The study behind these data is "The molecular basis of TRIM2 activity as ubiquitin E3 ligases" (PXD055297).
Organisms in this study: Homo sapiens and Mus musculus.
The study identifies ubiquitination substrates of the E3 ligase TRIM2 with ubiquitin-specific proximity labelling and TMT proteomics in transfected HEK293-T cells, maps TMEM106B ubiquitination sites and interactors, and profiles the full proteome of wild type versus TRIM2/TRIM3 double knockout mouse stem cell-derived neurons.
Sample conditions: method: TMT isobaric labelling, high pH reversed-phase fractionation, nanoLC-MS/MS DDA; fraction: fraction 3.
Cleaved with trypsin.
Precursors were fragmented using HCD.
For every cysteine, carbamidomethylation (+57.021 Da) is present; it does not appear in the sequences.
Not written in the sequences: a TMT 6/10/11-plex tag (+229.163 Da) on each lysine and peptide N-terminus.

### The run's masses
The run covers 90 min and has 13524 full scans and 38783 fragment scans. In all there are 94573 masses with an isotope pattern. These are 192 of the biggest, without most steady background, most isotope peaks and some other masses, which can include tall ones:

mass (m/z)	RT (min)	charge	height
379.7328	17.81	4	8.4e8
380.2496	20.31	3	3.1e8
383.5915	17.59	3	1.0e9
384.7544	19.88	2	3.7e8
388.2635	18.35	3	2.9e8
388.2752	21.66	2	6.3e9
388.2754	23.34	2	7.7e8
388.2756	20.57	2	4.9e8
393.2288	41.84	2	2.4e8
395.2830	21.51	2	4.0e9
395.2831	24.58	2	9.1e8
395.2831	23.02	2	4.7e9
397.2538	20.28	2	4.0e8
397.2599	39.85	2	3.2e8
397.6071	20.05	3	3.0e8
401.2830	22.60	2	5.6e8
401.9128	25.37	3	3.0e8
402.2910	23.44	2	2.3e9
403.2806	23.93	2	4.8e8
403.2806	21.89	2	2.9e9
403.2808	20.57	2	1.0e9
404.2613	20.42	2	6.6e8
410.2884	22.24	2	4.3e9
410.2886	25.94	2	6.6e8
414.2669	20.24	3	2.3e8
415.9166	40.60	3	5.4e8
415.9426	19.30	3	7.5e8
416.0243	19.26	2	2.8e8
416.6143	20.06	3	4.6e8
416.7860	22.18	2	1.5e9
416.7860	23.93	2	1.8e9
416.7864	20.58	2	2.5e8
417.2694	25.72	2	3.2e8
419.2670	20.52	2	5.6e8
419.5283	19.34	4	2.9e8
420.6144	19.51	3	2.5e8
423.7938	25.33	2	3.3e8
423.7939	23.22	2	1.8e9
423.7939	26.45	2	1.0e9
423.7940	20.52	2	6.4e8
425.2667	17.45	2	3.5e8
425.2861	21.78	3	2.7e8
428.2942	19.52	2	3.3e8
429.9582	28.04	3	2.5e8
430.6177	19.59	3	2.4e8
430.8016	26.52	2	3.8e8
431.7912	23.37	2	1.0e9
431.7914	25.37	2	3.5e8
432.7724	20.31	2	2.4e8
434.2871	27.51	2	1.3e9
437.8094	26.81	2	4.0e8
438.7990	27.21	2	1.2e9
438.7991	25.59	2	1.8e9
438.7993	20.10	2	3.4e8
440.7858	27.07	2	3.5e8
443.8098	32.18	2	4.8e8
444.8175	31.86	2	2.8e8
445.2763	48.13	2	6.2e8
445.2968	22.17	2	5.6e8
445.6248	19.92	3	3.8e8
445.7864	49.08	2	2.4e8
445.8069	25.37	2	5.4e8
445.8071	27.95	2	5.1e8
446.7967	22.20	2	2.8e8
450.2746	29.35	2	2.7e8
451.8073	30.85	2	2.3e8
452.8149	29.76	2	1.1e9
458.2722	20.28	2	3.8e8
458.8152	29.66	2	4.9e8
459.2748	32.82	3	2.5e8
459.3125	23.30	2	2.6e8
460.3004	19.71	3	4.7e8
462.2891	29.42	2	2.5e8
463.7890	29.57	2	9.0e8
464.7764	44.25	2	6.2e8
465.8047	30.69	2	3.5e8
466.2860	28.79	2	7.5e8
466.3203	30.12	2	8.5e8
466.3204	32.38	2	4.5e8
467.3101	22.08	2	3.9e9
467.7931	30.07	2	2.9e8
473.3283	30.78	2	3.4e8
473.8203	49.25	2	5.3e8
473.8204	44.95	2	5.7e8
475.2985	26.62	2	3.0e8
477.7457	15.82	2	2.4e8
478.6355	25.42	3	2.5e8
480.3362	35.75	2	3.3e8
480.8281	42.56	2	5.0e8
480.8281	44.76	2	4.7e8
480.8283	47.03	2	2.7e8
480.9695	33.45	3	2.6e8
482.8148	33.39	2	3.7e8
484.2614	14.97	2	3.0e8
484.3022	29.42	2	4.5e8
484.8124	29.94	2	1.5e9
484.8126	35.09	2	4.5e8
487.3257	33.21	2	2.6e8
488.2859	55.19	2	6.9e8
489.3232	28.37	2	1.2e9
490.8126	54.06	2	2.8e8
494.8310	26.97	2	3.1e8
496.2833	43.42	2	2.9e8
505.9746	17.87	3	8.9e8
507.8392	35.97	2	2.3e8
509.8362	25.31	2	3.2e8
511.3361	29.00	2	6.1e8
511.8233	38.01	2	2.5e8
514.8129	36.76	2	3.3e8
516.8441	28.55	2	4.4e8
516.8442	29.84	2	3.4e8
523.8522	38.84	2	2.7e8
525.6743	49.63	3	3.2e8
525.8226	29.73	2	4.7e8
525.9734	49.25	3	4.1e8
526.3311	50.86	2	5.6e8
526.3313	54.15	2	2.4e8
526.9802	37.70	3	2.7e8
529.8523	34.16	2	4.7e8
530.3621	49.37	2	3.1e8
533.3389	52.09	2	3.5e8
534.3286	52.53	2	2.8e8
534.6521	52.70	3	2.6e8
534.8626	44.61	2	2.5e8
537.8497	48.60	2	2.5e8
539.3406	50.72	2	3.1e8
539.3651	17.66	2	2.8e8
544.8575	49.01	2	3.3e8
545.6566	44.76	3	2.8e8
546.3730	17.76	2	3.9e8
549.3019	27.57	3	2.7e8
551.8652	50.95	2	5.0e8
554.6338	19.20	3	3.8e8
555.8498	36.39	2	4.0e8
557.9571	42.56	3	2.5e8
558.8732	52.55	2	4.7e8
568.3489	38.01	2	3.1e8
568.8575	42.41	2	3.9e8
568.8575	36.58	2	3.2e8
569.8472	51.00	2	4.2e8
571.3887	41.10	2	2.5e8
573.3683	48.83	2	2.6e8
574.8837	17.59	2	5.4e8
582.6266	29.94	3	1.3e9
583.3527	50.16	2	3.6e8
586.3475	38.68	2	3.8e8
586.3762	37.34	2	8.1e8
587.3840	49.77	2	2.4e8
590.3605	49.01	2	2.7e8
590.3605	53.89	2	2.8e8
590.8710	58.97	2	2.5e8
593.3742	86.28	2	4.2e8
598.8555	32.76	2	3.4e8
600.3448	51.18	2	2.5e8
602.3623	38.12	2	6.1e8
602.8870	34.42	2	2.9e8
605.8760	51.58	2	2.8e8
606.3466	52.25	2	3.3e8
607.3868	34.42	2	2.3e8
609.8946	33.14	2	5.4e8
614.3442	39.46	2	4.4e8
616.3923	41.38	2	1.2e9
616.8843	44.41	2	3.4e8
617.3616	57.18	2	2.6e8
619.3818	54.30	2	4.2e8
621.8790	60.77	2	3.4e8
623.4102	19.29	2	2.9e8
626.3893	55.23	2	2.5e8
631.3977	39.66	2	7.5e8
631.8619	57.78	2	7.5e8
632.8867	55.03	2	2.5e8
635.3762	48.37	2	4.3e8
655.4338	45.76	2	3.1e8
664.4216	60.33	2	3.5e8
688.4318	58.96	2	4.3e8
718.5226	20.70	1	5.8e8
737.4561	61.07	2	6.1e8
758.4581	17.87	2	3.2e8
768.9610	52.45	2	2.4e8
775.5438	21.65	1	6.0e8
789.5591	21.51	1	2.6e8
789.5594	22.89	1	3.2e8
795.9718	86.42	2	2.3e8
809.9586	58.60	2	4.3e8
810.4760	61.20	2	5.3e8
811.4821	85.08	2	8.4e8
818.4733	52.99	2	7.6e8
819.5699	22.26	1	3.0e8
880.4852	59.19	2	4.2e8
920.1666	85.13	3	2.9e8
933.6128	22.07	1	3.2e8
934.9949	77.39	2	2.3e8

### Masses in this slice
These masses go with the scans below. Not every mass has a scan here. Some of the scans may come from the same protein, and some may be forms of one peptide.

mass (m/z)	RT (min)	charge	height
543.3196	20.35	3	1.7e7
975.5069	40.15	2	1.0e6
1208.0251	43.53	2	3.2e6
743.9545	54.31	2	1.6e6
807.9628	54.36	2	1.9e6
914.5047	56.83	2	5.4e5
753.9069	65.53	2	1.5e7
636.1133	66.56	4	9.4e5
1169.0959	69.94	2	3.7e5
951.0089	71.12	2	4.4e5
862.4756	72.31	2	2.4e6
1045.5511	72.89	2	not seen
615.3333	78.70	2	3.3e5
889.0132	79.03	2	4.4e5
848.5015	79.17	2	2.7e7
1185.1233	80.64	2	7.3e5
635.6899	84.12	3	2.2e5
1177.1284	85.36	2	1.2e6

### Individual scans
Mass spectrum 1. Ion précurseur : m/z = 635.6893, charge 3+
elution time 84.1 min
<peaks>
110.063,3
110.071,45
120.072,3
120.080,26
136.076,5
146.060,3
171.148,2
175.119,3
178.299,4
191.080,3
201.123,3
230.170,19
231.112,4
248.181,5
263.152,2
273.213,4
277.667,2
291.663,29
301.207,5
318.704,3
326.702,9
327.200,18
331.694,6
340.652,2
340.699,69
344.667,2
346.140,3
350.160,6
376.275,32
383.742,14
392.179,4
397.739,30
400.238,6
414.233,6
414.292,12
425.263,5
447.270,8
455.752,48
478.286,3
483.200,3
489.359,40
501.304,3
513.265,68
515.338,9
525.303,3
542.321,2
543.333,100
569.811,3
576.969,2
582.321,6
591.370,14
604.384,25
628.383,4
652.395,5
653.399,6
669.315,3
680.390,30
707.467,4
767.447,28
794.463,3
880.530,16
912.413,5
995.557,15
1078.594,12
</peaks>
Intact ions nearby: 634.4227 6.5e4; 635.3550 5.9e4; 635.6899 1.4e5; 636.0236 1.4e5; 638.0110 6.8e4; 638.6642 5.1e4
Ion assignments: 543.333: b(3); 340.699: b(4)++; 513.265: b(7)++; 455.752: b(6)++; 110.071: Imm-H; 489.359: y(2); 376.275: y(1); 680.390: b(4); 767.447: y(4); 120.080: Imm-F; 604.384: y(3); 230.170: whole tag; 880.530: y(5); 995.557: y(6); 1078.594: y(7); 414.292: b(2); 515.338: a(3); 331.694: b(4)-H2O++; 414.233: b(5)++; 301.207: b(1); 652.395: a(4); 136.076: Imm-Y; 231.112: internal-FT[Dehydrated]; 273.213: a(1); 392.179: internal-DLY; 346.140: internal-FT[Dehydrated]D; 569.811: b(8)++; 483.200: internal-HFT[Dehydrated]D
First choice: ALEHFT[Dehydrated]DLYDIK
Estimated confidence: 0.90

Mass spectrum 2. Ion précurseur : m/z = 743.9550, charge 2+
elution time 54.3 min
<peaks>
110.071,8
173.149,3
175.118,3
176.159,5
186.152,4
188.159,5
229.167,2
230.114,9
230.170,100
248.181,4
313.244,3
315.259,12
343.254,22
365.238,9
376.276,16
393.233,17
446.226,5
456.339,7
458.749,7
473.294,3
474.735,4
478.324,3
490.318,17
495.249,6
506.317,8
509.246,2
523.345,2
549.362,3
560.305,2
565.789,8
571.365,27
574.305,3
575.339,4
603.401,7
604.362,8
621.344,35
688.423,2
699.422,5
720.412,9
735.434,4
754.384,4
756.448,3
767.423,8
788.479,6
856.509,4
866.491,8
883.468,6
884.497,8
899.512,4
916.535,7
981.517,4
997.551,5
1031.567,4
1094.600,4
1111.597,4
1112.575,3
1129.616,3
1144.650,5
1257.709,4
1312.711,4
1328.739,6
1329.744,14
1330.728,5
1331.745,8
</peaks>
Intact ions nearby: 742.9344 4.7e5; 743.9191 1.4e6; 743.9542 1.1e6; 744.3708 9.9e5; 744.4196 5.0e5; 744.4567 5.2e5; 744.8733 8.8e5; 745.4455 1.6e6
Ion assignments: 230.170: whole tag; 571.365: b(3); 343.254: b(1); 490.318: y(2); 376.276: y(1); 315.259: a(1); 866.491: b(6)-H2O; 884.497: b(6); 456.339: b(2); 916.535: y(6); 603.401: y(3); 788.479: y(5); 699.422: b(4); 1144.650: y(8); 1031.567: y(7); 1094.600: b(8)-NH3; 735.434: parent-NH3++; 899.512: y(6)-NH3; 856.509: a(6); 756.448: b(5); 473.294: y(2)-NH3
First choice: LLDQGQLNK
Estimated confidence: 0.99

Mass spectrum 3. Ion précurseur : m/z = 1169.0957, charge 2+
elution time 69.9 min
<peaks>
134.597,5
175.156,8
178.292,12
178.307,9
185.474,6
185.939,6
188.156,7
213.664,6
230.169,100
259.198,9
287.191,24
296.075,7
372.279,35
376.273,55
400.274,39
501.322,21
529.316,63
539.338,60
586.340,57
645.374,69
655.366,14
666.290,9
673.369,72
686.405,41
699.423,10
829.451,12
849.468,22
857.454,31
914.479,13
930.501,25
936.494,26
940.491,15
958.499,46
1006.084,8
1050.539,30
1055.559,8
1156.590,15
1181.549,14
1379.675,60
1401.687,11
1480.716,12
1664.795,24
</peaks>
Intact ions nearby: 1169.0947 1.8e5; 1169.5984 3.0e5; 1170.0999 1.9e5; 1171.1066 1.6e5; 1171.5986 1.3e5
Ion assignments: 230.169: whole tag; 673.369: b(5); 645.374: a(5); 529.316: b(3); 539.338: y(2); 1379.675: y(9); 586.340: b(4); 376.273: y(1); 958.499: b(8); 686.405: y(3); 400.274: b(2); 372.279: a(2); 857.454: b(7); 1050.539: y(6); 936.494: y(5); 930.501: a(8); 287.191: b(1); 1664.795: y(12); 849.468: y(4); 501.322: a(3); 940.491: b(8)-H2O; 1156.590: b(10); 655.366: b(5)-H2O; 1480.716: y(10); 1401.687: b(12); 259.198: a(1); 1055.559: b(9)
First choice: GLEGSPSTPTMNSYFYK
Estimated confidence: 0.99

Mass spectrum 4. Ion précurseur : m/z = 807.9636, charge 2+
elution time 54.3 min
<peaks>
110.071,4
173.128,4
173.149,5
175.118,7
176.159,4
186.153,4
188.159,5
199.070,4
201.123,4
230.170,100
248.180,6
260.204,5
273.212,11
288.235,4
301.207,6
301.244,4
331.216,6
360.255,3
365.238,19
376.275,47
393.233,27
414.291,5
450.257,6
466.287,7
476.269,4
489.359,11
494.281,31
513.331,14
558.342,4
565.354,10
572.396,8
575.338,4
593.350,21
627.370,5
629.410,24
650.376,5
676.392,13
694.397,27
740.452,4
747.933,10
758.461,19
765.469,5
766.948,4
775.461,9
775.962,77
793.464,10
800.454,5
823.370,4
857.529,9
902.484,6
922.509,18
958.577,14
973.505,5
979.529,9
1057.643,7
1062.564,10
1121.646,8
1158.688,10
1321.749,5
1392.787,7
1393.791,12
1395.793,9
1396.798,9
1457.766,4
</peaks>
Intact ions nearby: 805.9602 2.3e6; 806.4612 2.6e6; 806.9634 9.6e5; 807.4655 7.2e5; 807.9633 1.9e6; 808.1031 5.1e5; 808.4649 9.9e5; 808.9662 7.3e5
Ion assignments: 230.170: whole tag; 775.962: parent-CH4SO++; 376.275: y(1); 494.281: b(2); 694.397: b(4); 393.233: b(1); 593.350: b(3); 758.461: y(5)-CH4SO; 365.238: a(1); 922.509: b(6); 958.577: y(7)-CH4SO; 676.392: b(4)-H2O; 489.359: y(2); 1158.688: y(9)-CH4SO; 1062.564: b(8)-CH4SO; 793.464: b(5); 565.354: a(3); 979.529: b(7); 857.529: y(6)-CH4SO; 775.461: b(5)-H2O; 572.396: y(3)-CH4SO; 1121.646: y(8); 1057.643: y(8)-CH4SO; 466.287: a(2); 765.469: a(5); 575.338: b(3)-H2O; 476.269: b(2)-H2O
First choice: YTVTVEGM[Oxidation]IK
Estimated confidence: 0.99

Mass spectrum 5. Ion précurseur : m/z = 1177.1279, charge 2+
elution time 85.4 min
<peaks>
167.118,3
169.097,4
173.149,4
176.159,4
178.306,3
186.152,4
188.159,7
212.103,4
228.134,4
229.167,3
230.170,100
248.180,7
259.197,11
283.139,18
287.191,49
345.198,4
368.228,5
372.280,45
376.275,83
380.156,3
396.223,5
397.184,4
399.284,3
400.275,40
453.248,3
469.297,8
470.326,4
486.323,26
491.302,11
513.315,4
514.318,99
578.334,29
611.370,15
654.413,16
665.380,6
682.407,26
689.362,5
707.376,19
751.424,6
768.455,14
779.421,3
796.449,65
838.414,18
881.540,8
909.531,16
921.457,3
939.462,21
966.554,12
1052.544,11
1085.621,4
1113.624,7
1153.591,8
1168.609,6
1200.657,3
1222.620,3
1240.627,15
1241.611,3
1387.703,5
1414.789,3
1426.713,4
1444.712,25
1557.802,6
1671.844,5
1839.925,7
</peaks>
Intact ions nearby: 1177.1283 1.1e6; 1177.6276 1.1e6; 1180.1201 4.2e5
Ion assignments: 230.170: whole tag; 514.318: b(3); 376.275: y(1); 796.449: b(6); 287.191: b(1); 372.280: a(2); 400.275: b(2); 578.334: y(3); 486.323: a(3); 682.407: b(5); 1444.712: y(11); 939.462: y(6); 707.376: y(4); 283.139: internal-NPA; 838.414: y(5); 909.531: b(7); 654.413: a(5); 1240.627: y(9); 611.370: b(4); 768.455: a(6); 966.554: b(8); 491.302: y(2); 259.197: a(1); 1052.544: y(7); 881.540: a(7); 1153.591: y(8); 1839.925: y(15); 1113.624: b(9); 1168.609: parent-NH3++; 1557.802: y(12); 665.380: b(5)-NH3; 1387.703: y(10); 1671.844: y(13); 396.223: internal-INPA; 689.362: y(4)-H2O; 397.184: internal-NPAN; 228.134: internal-IN; 212.103: internal-NP; 169.097: internal-PA; 1426.713: y(11)-H2O; 1200.657: b(10); 921.457: y(6)-H2O; 1414.789: b(12); 1222.620: y(9)-H2O; 453.248: internal-PANIG; 779.421: b(6)-NH3
First choice: GINPANIGFSTLTMESDK
Estimated confidence: 0.99

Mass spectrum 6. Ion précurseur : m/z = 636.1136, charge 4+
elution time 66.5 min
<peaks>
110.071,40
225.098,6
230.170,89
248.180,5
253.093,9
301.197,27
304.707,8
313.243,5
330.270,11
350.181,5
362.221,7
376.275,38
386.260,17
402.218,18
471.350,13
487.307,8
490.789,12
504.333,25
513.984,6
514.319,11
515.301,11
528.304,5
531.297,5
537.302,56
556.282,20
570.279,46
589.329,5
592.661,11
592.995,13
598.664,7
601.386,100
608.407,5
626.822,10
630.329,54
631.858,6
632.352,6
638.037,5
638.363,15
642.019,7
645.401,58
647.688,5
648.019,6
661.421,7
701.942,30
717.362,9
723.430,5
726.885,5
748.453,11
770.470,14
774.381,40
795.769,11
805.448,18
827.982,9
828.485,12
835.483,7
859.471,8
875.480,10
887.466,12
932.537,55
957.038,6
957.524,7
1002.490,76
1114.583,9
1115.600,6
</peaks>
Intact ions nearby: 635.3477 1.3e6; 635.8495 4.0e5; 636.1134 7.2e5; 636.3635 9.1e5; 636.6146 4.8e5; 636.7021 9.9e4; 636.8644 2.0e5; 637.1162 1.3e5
Ion assignments: 601.386: y(3); 230.170: whole tag; 1002.490: b(8); 645.401: y(7)++; 537.302: b(11)+++; 932.537: y(6); 630.329: b(4); 570.279: b(9)++; 774.381: b(6); 110.071: Imm-H; 376.275: y(1); 701.942: y(8)++; 301.197: y(3)++; 504.333: y(2); 402.218: b(2); 805.448: b(11)++; 770.470: y(9)++; 471.350: internal-LK; 887.466: b(7); 828.485: y(10)++ isotope; 748.453: y(4); 514.319: y(9)+++ isotope; 515.301: b(3); 626.822: b(10)++; 717.362: b(5); 253.093: internal-DH; 827.982: y(10)++; 487.307: a(3); 859.471: a(7); 598.664: b(13)+++; 835.483: y(5); 648.019: b(14)+++ isotope; 513.984: y(9)+++; 225.098: internal-DH-CO; 631.858: parent-NH3++++; 638.037: y(13)+++; 723.430: internal-DHLK; 608.407: internal-HLK; 647.688: b(14)+++
First choice: GDLDSGLDHLKPSFPQK
Estimated confidence: 0.99

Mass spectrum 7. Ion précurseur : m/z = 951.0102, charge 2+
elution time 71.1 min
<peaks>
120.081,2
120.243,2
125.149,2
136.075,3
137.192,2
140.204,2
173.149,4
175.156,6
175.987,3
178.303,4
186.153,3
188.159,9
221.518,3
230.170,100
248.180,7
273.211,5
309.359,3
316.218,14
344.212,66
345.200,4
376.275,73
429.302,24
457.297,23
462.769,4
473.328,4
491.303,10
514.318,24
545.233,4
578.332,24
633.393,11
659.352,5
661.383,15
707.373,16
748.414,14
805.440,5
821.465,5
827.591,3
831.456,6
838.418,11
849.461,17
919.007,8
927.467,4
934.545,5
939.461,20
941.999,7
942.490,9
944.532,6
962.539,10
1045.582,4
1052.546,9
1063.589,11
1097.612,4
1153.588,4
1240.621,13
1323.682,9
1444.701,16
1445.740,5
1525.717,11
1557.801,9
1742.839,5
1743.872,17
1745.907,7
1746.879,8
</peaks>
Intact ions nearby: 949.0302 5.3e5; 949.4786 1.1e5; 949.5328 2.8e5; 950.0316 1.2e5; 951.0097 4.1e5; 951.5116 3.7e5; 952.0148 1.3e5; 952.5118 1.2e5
Against scan 5, the neutral mass is about 452.24 Da lighter. Shared peaks include that scan's y(4), y(5), y(6), y(7), y(8), y(9), y(11) and y(12). Shifted by that mass: scan 5's b(6) to 344.212 (b(1) here), b(7) to 457.297 (b(2) here), b(8) to 514.318 (b(3) here), b(9) to 661.383 (b(4) here), b(10) to 748.414 (b(5) here).
Ion assignments: 230.170: whole tag; 376.275: y(1); 344.212: b(1); 578.332: y(3); 514.318: b(3); 429.302: a(2); 457.297: b(2); 939.461: y(6); 849.461: b(6); 707.373: y(4); 1444.701: y(11); 661.383: b(4); 748.414: b(5); 316.218: a(1); 1240.621: y(9); 1063.589: b(8); 838.418: y(5); 1525.717: b(12); 633.393: a(4); 962.539: b(7); 491.303: y(2); 1323.682: b(10); 942.490: parent-NH3++; 1052.546: y(7); 1557.801: y(12); 941.999: parent-H2O++; 831.456: b(6)-H2O; 944.532: b(7)-H2O; 821.465: a(6); 934.545: a(7); 1045.582: b(8)-H2O; 1153.588: y(8); 120.081: Imm-F
First choice: NIGFSTLTMESDK
Estimated confidence: 0.99

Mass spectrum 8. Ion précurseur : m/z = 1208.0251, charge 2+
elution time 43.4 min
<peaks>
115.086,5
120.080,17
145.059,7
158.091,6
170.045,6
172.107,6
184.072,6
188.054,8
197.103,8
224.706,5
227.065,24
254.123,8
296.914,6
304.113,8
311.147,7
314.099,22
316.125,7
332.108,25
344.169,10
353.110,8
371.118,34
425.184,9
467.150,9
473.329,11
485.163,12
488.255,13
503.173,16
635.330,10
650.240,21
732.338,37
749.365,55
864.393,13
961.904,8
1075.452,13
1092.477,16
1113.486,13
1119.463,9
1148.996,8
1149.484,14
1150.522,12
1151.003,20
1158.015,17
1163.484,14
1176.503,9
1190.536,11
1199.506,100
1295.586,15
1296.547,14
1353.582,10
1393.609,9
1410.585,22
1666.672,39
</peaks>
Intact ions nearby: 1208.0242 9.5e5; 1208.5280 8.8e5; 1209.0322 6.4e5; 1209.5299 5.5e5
Ion assignments: 1199.506: parent-NH3++; 749.365: y(6); 732.338: y(6)-NH3; 332.108: internal-SED; 314.099: internal-SED-H2O; 864.393: y(7); 1353.582: y(11); 158.091: y(1)-NH3
First choice: M[Oxidation]QNWCPSWSEDETLCAR
Estimated confidence: 0.65

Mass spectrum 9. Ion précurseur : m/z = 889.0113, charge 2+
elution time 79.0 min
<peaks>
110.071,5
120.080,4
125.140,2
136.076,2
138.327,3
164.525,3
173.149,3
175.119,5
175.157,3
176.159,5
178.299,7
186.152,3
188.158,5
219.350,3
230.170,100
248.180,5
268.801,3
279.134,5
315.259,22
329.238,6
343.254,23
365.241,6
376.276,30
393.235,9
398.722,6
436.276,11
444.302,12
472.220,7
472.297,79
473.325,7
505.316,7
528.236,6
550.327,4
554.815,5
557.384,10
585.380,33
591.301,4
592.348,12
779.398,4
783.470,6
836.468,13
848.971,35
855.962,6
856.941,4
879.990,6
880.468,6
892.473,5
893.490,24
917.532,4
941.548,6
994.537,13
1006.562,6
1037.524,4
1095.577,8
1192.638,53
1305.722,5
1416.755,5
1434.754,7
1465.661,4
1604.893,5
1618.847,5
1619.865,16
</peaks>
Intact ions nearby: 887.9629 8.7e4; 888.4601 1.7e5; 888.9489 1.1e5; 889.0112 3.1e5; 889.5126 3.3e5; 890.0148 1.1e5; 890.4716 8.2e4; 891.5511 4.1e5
Ion assignments: 230.170: whole tag; 472.297: b(2); 1192.638: y(9); 585.380: b(3); 376.276: y(1); 893.490: y(6); 343.254: b(1); 315.259: a(1); 836.468: y(5); 994.537: y(7); 592.348: y(3); 444.302: a(2); 557.384: a(3); 1095.577: y(8); 1434.754: y(11); 505.316: y(2); 941.548: b(7); 1305.722: y(10); 1416.755: y(11)-H2O; 120.080: Imm-F
First choice: IELPTTGPFSEK
Estimated confidence: 0.99

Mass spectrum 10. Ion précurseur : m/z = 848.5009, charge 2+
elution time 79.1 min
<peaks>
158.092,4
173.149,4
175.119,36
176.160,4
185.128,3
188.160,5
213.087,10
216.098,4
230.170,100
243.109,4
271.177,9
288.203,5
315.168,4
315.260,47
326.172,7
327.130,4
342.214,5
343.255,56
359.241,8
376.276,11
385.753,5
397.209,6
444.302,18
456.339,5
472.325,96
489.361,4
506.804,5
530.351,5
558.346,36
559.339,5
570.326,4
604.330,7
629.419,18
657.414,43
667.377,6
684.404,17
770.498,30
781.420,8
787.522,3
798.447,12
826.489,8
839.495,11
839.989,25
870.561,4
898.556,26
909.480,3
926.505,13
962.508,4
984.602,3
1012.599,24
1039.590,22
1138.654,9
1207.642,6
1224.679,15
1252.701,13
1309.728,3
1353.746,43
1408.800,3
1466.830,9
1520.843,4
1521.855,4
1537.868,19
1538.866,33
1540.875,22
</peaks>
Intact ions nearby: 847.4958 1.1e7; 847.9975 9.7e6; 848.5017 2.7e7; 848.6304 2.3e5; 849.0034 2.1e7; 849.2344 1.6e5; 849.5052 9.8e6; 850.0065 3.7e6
Ion assignments: 230.170: whole tag; 472.325: y(4); 343.255: b(1); 315.260: a(1); 657.414: b(4); 1353.746: y(12); 558.346: b(3); 175.119: y(1); 770.498: b(5); 898.556: b(6); 839.989: parent-NH3++; 1012.599: b(7); 1039.590: y(9); 444.302: b(2); 629.419: a(4); 684.404: y(6); 1224.679: b(9); 926.505: y(8); 1252.701: y(11); 798.447: y(7); 839.495: parent-H2O++; 213.087: internal-PD; 1138.654: y(10); 271.177: y(2)-NH3; 781.420: y(7)-NH3; 359.241: y(3); 326.172: internal-PDL; 397.209: internal-PDLA; 667.377: y(6)-NH3; 1207.642: b(9)-NH3; 342.214: y(3)-NH3; 530.351: a(3); 288.203: y(2); 315.168: internal-TNV; 158.092: y(1)-NH3; 243.109: internal-QN; 327.130: internal-NPD; 216.098: internal-TN; 570.326: y(5)-NH3; 870.561: a(6); 984.602: a(7); 1408.800: b(11); 185.128: internal-LA; 909.480: y(8)-NH3
First choice: ITNVLQNPDLALR
Estimated confidence: 0.99

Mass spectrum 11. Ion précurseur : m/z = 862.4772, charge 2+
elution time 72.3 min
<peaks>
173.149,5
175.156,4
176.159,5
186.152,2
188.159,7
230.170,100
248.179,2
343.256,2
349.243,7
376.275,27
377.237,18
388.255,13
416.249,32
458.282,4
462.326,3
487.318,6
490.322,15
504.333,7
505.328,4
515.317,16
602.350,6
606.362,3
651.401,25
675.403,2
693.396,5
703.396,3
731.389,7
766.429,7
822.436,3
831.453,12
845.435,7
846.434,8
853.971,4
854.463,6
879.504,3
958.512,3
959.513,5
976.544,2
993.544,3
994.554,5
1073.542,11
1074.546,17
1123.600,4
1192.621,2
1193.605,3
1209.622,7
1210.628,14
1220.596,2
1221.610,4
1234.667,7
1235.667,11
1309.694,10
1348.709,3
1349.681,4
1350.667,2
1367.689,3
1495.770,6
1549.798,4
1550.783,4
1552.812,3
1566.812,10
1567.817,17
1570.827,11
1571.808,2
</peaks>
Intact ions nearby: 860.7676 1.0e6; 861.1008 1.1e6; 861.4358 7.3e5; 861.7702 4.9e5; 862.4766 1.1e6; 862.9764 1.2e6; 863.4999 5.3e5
Ion assignments: 230.170: whole tag; 416.249: b(1); 376.275: y(1); 651.401: y(3); 515.317: b(2); 388.255: a(1); 1073.542: b(7); 845.435: b(5); 504.333: y(2); 766.429: y(4); 731.389: b(4); 1209.622: y(8); 487.318: a(2); 602.350: b(3); 993.544: y(6); 703.396: a(4); 879.504: y(5); 958.512: b(6)
First choice: WVSENLDFQK
Estimated confidence: 0.99

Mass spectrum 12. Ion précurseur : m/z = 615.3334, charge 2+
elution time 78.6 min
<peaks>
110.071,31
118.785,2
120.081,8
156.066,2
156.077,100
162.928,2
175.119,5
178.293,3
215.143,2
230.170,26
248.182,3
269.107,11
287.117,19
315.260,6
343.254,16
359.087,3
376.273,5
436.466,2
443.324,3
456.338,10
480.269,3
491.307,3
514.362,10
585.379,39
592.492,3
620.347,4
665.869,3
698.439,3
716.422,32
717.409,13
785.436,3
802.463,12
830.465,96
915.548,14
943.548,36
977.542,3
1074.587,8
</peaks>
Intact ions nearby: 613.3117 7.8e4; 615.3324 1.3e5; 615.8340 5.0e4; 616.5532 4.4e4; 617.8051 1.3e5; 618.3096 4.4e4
Ion assignments: 156.077: y(1); 830.465: b(5); 585.379: b(3); 943.548: b(6); 716.422: b(4); 110.071: Imm-H; 230.170: whole tag; 287.117: y(2); 343.254: b(1); 915.548: a(6); 269.107: y(2)-H2O; 456.338: b(2); 1074.587: b(7); 315.260: a(1)
First choice: LLEMNLMH
Estimated confidence: 0.99

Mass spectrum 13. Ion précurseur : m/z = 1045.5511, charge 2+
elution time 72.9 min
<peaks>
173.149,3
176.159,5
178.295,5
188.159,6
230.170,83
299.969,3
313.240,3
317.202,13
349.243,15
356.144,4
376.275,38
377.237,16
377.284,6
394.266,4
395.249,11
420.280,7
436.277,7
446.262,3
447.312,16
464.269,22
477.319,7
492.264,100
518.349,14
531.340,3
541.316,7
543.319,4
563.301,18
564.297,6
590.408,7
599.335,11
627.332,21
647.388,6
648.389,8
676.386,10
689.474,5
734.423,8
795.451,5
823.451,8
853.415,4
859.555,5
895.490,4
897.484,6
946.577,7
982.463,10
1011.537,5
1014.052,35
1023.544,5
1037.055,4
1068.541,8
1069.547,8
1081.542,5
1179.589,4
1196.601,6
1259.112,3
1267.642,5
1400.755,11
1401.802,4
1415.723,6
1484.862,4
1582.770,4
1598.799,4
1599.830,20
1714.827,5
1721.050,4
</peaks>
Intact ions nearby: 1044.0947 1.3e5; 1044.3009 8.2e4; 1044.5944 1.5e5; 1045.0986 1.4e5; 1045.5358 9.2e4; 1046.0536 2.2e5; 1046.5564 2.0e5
Ion assignments: 492.264: b(2); 230.170: whole tag; 376.275: y(1); 464.269: a(2); 563.301: b(3); 447.312: y(2); 377.237: b(1); 349.243: a(1); 518.349: y(3); 676.386: b(4); 823.451: b(5); 734.423: y(5); 1069.547: y(8) isotope; 1068.541: y(8); 648.389: a(4); 897.484: y(6); 1196.601: y(9); 647.388: y(4); 1267.642: y(10); 1011.537: y(7); 1714.827: b(14); 1179.589: y(9)-NH3
First choice: FN[Deamidated]ALFAQGNYSEAAK
Estimated confidence: 0.99

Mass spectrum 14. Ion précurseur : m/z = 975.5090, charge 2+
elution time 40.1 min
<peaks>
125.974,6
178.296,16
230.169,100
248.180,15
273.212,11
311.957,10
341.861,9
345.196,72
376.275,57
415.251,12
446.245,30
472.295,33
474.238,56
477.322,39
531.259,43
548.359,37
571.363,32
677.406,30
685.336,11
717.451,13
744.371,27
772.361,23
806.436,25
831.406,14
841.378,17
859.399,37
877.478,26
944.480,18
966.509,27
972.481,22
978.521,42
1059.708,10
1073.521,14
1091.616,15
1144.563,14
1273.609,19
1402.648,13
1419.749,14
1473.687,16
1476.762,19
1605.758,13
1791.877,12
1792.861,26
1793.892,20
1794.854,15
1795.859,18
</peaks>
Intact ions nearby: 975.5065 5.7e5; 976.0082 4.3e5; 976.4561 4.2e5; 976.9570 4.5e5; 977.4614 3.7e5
Ion assignments: 230.169: whole tag; 345.196: b(1); 376.275: y(1); 474.238: b(2); 531.259: b(3); 978.521: y(7); 477.322: y(2); 548.359: y(3); 859.399: b(7); 677.406: y(4); 446.245: a(2); 744.371: a(6); 877.478: y(6); 806.436: y(5); 772.361: b(6); 972.481: b(8); 1476.762: y(13); 1273.609: b(11); 944.480: a(8); 1473.687: b(13); 1091.616: y(8); 1144.563: b(10); 1073.521: b(9); 1419.749: y(12); 831.406: a(7); 1402.648: b(12); 685.336: b(5)
First choice: DEGPGSSITAEEATK
Estimated confidence: 0.99

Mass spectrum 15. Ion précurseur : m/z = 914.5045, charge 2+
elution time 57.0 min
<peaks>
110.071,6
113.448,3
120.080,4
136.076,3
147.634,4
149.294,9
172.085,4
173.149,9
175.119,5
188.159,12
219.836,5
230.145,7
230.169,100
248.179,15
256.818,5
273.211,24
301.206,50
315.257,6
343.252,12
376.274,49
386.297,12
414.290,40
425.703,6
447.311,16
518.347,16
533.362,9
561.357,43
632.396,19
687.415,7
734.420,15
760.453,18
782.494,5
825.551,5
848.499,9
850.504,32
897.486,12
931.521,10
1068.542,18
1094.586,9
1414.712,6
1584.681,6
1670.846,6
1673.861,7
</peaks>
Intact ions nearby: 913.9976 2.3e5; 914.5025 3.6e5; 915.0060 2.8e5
Against scan 13, the neutral mass is about 262.09 Da lighter. Recurring here: scan 13's y(1), y(2), y(3), y(5), y(6) and y(8). Moved by the same mass: scan 13's b(3) to 301.206 (b(1) here), b(4) to 414.290 (b(2) here), b(5) to 561.357 (b(3) here).
Ion assignments: 230.169: whole tag; 301.206: b(1); 376.274: y(1); 561.357: b(3); 414.290: b(2); 273.211: a(1); 632.396: b(4); 760.453: b(5); 1068.542: y(8); 447.311: y(2); 518.347: y(3); 734.420: y(5); 386.297: a(2); 897.486: y(6); 931.521: b(7); 1094.586: b(8); 533.362: a(3); 1414.712: y(11); 120.080: Imm-F; 136.076: Imm-Y
First choice: ALFAQGNYSEAAK
Estimated confidence: 0.99

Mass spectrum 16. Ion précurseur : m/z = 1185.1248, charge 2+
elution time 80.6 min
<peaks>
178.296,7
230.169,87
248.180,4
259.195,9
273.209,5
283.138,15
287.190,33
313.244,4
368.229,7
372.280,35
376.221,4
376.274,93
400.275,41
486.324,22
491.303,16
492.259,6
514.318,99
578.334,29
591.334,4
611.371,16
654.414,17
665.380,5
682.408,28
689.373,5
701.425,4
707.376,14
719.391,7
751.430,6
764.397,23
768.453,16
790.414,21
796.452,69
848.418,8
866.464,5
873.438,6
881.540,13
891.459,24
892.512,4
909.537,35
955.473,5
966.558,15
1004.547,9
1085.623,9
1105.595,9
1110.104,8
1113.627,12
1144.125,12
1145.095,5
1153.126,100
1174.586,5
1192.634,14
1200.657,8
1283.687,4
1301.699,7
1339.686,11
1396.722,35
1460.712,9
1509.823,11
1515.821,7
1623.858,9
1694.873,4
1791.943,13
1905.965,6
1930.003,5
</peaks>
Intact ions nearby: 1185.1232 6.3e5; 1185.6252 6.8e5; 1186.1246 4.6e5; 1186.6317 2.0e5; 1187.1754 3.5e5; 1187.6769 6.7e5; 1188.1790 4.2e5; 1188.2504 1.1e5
Relative to scan 5, the neutral mass is about 15.99 Da heavier. Recurring here: that scan's b(7), b(8), b(9), b(10), y(1), y(2), y(3) and y(4). Shifted by that mass: scan 5's y(11) to 1460.712.
Ion assignments: 1153.126: parent-CH4SO++; 514.318: b(3); 376.274: y(1); 230.169: whole tag; 796.452: b(6); 400.275: b(2); 1396.722: y(11)-CH4SO; 372.280: a(2); 909.537: b(7); 287.190: b(1); 578.334: y(3); 682.408: b(5); 891.459: y(6)-CH4SO; 486.324: a(3); 790.414: y(5)-CH4SO; 654.414: a(5); 611.371: b(4); 491.303: y(2); 768.453: a(6); 966.558: b(8); 283.138: internal-NPA; 707.376: y(4); 881.540: a(7); 1113.627: b(9); 1339.686: y(10)-CH4SO; 1085.623: a(9); 1460.712: y(11); 1004.547: y(7)-CH4SO; 1105.595: y(8)-CH4SO; 259.195: a(1); 1200.657: b(10); 1301.699: b(11); 1515.821: b(13); 1905.965: y(16)-CH4SO; 689.373: y(4)-H2O; 665.380: b(5)-NH3; 1694.873: y(14)-CH4SO; 892.512: b(7)-NH3; 1283.687: b(11)-H2O
First choice: GINPANIGFSTLTM[Oxidation]ESDK
Estimated confidence: 0.99

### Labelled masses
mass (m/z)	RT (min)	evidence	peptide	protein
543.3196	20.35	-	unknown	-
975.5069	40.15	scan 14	DEGPGSSITAEEATK	Xrcc5
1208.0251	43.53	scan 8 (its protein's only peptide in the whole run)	M[Oxidation]QNWCPSWSEDETLCAR (uncertain)	EIF2A, if the peptide is right (rests on one peptide)
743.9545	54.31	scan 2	LLDQGQLNK	Cltc (or a close relative)
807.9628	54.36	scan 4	YTVTVEGM[Oxidation]IK	Tgfbr1
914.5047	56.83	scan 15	ALFAQGNYSEAAK	Cltc
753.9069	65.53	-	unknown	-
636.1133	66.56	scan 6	GDLDSGLDHLKPSFPQK	Xrcc5
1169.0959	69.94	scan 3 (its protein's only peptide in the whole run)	GLEGSPSTPTMNSYFYK	Vac14 (rests on one peptide)
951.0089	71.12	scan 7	NIGFSTLTMESDK	Cltc (or a close relative)
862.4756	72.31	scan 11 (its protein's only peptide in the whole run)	WVSENLDFQK	Man1b1 (rests on one peptide)
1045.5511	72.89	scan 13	FN[Deamidated]ALFAQGNYSEAAK	Cltc
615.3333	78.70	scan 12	LLEMNLMH	Cltc
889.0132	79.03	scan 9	IELPTTGPFSEK	Tgfbr1
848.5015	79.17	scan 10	ITNVLQNPDLALR	Cltc
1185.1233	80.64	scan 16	GINPANIGFSTLTM[Oxidation]ESDK	Cltc (or a close relative)
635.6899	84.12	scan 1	ALEHFT[Dehydrated]DLYDIK	Cltc
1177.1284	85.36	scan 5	GINPANIGFSTLTMESDK	Cltc (or a close relative)

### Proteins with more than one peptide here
- Scans 1, 2, 5, 7, 10, 12, 13, 15 and 16: 8 peptides of Clathrin heavy chain 1 (Cltc, Q68FD5). These scans cover residues 19-36, 338-350, 368-382, 421-429, 584-591 and 626-637 of its 1675 residues. 3 of the peptides could also come from a close relative.
- Scans 4 and 9: 2 peptides of TGF-beta receptor type-1 (Tgfbr1, Q64729). These scans cover residues 105-116 and 295-304 of its 503 residues.
- Scans 6 and 14: 2 peptides of X-ray repair cross-complementing protein 5 (Xrcc5, P27641). These scans cover residues 179-195 and 690-704 of its 732 residues.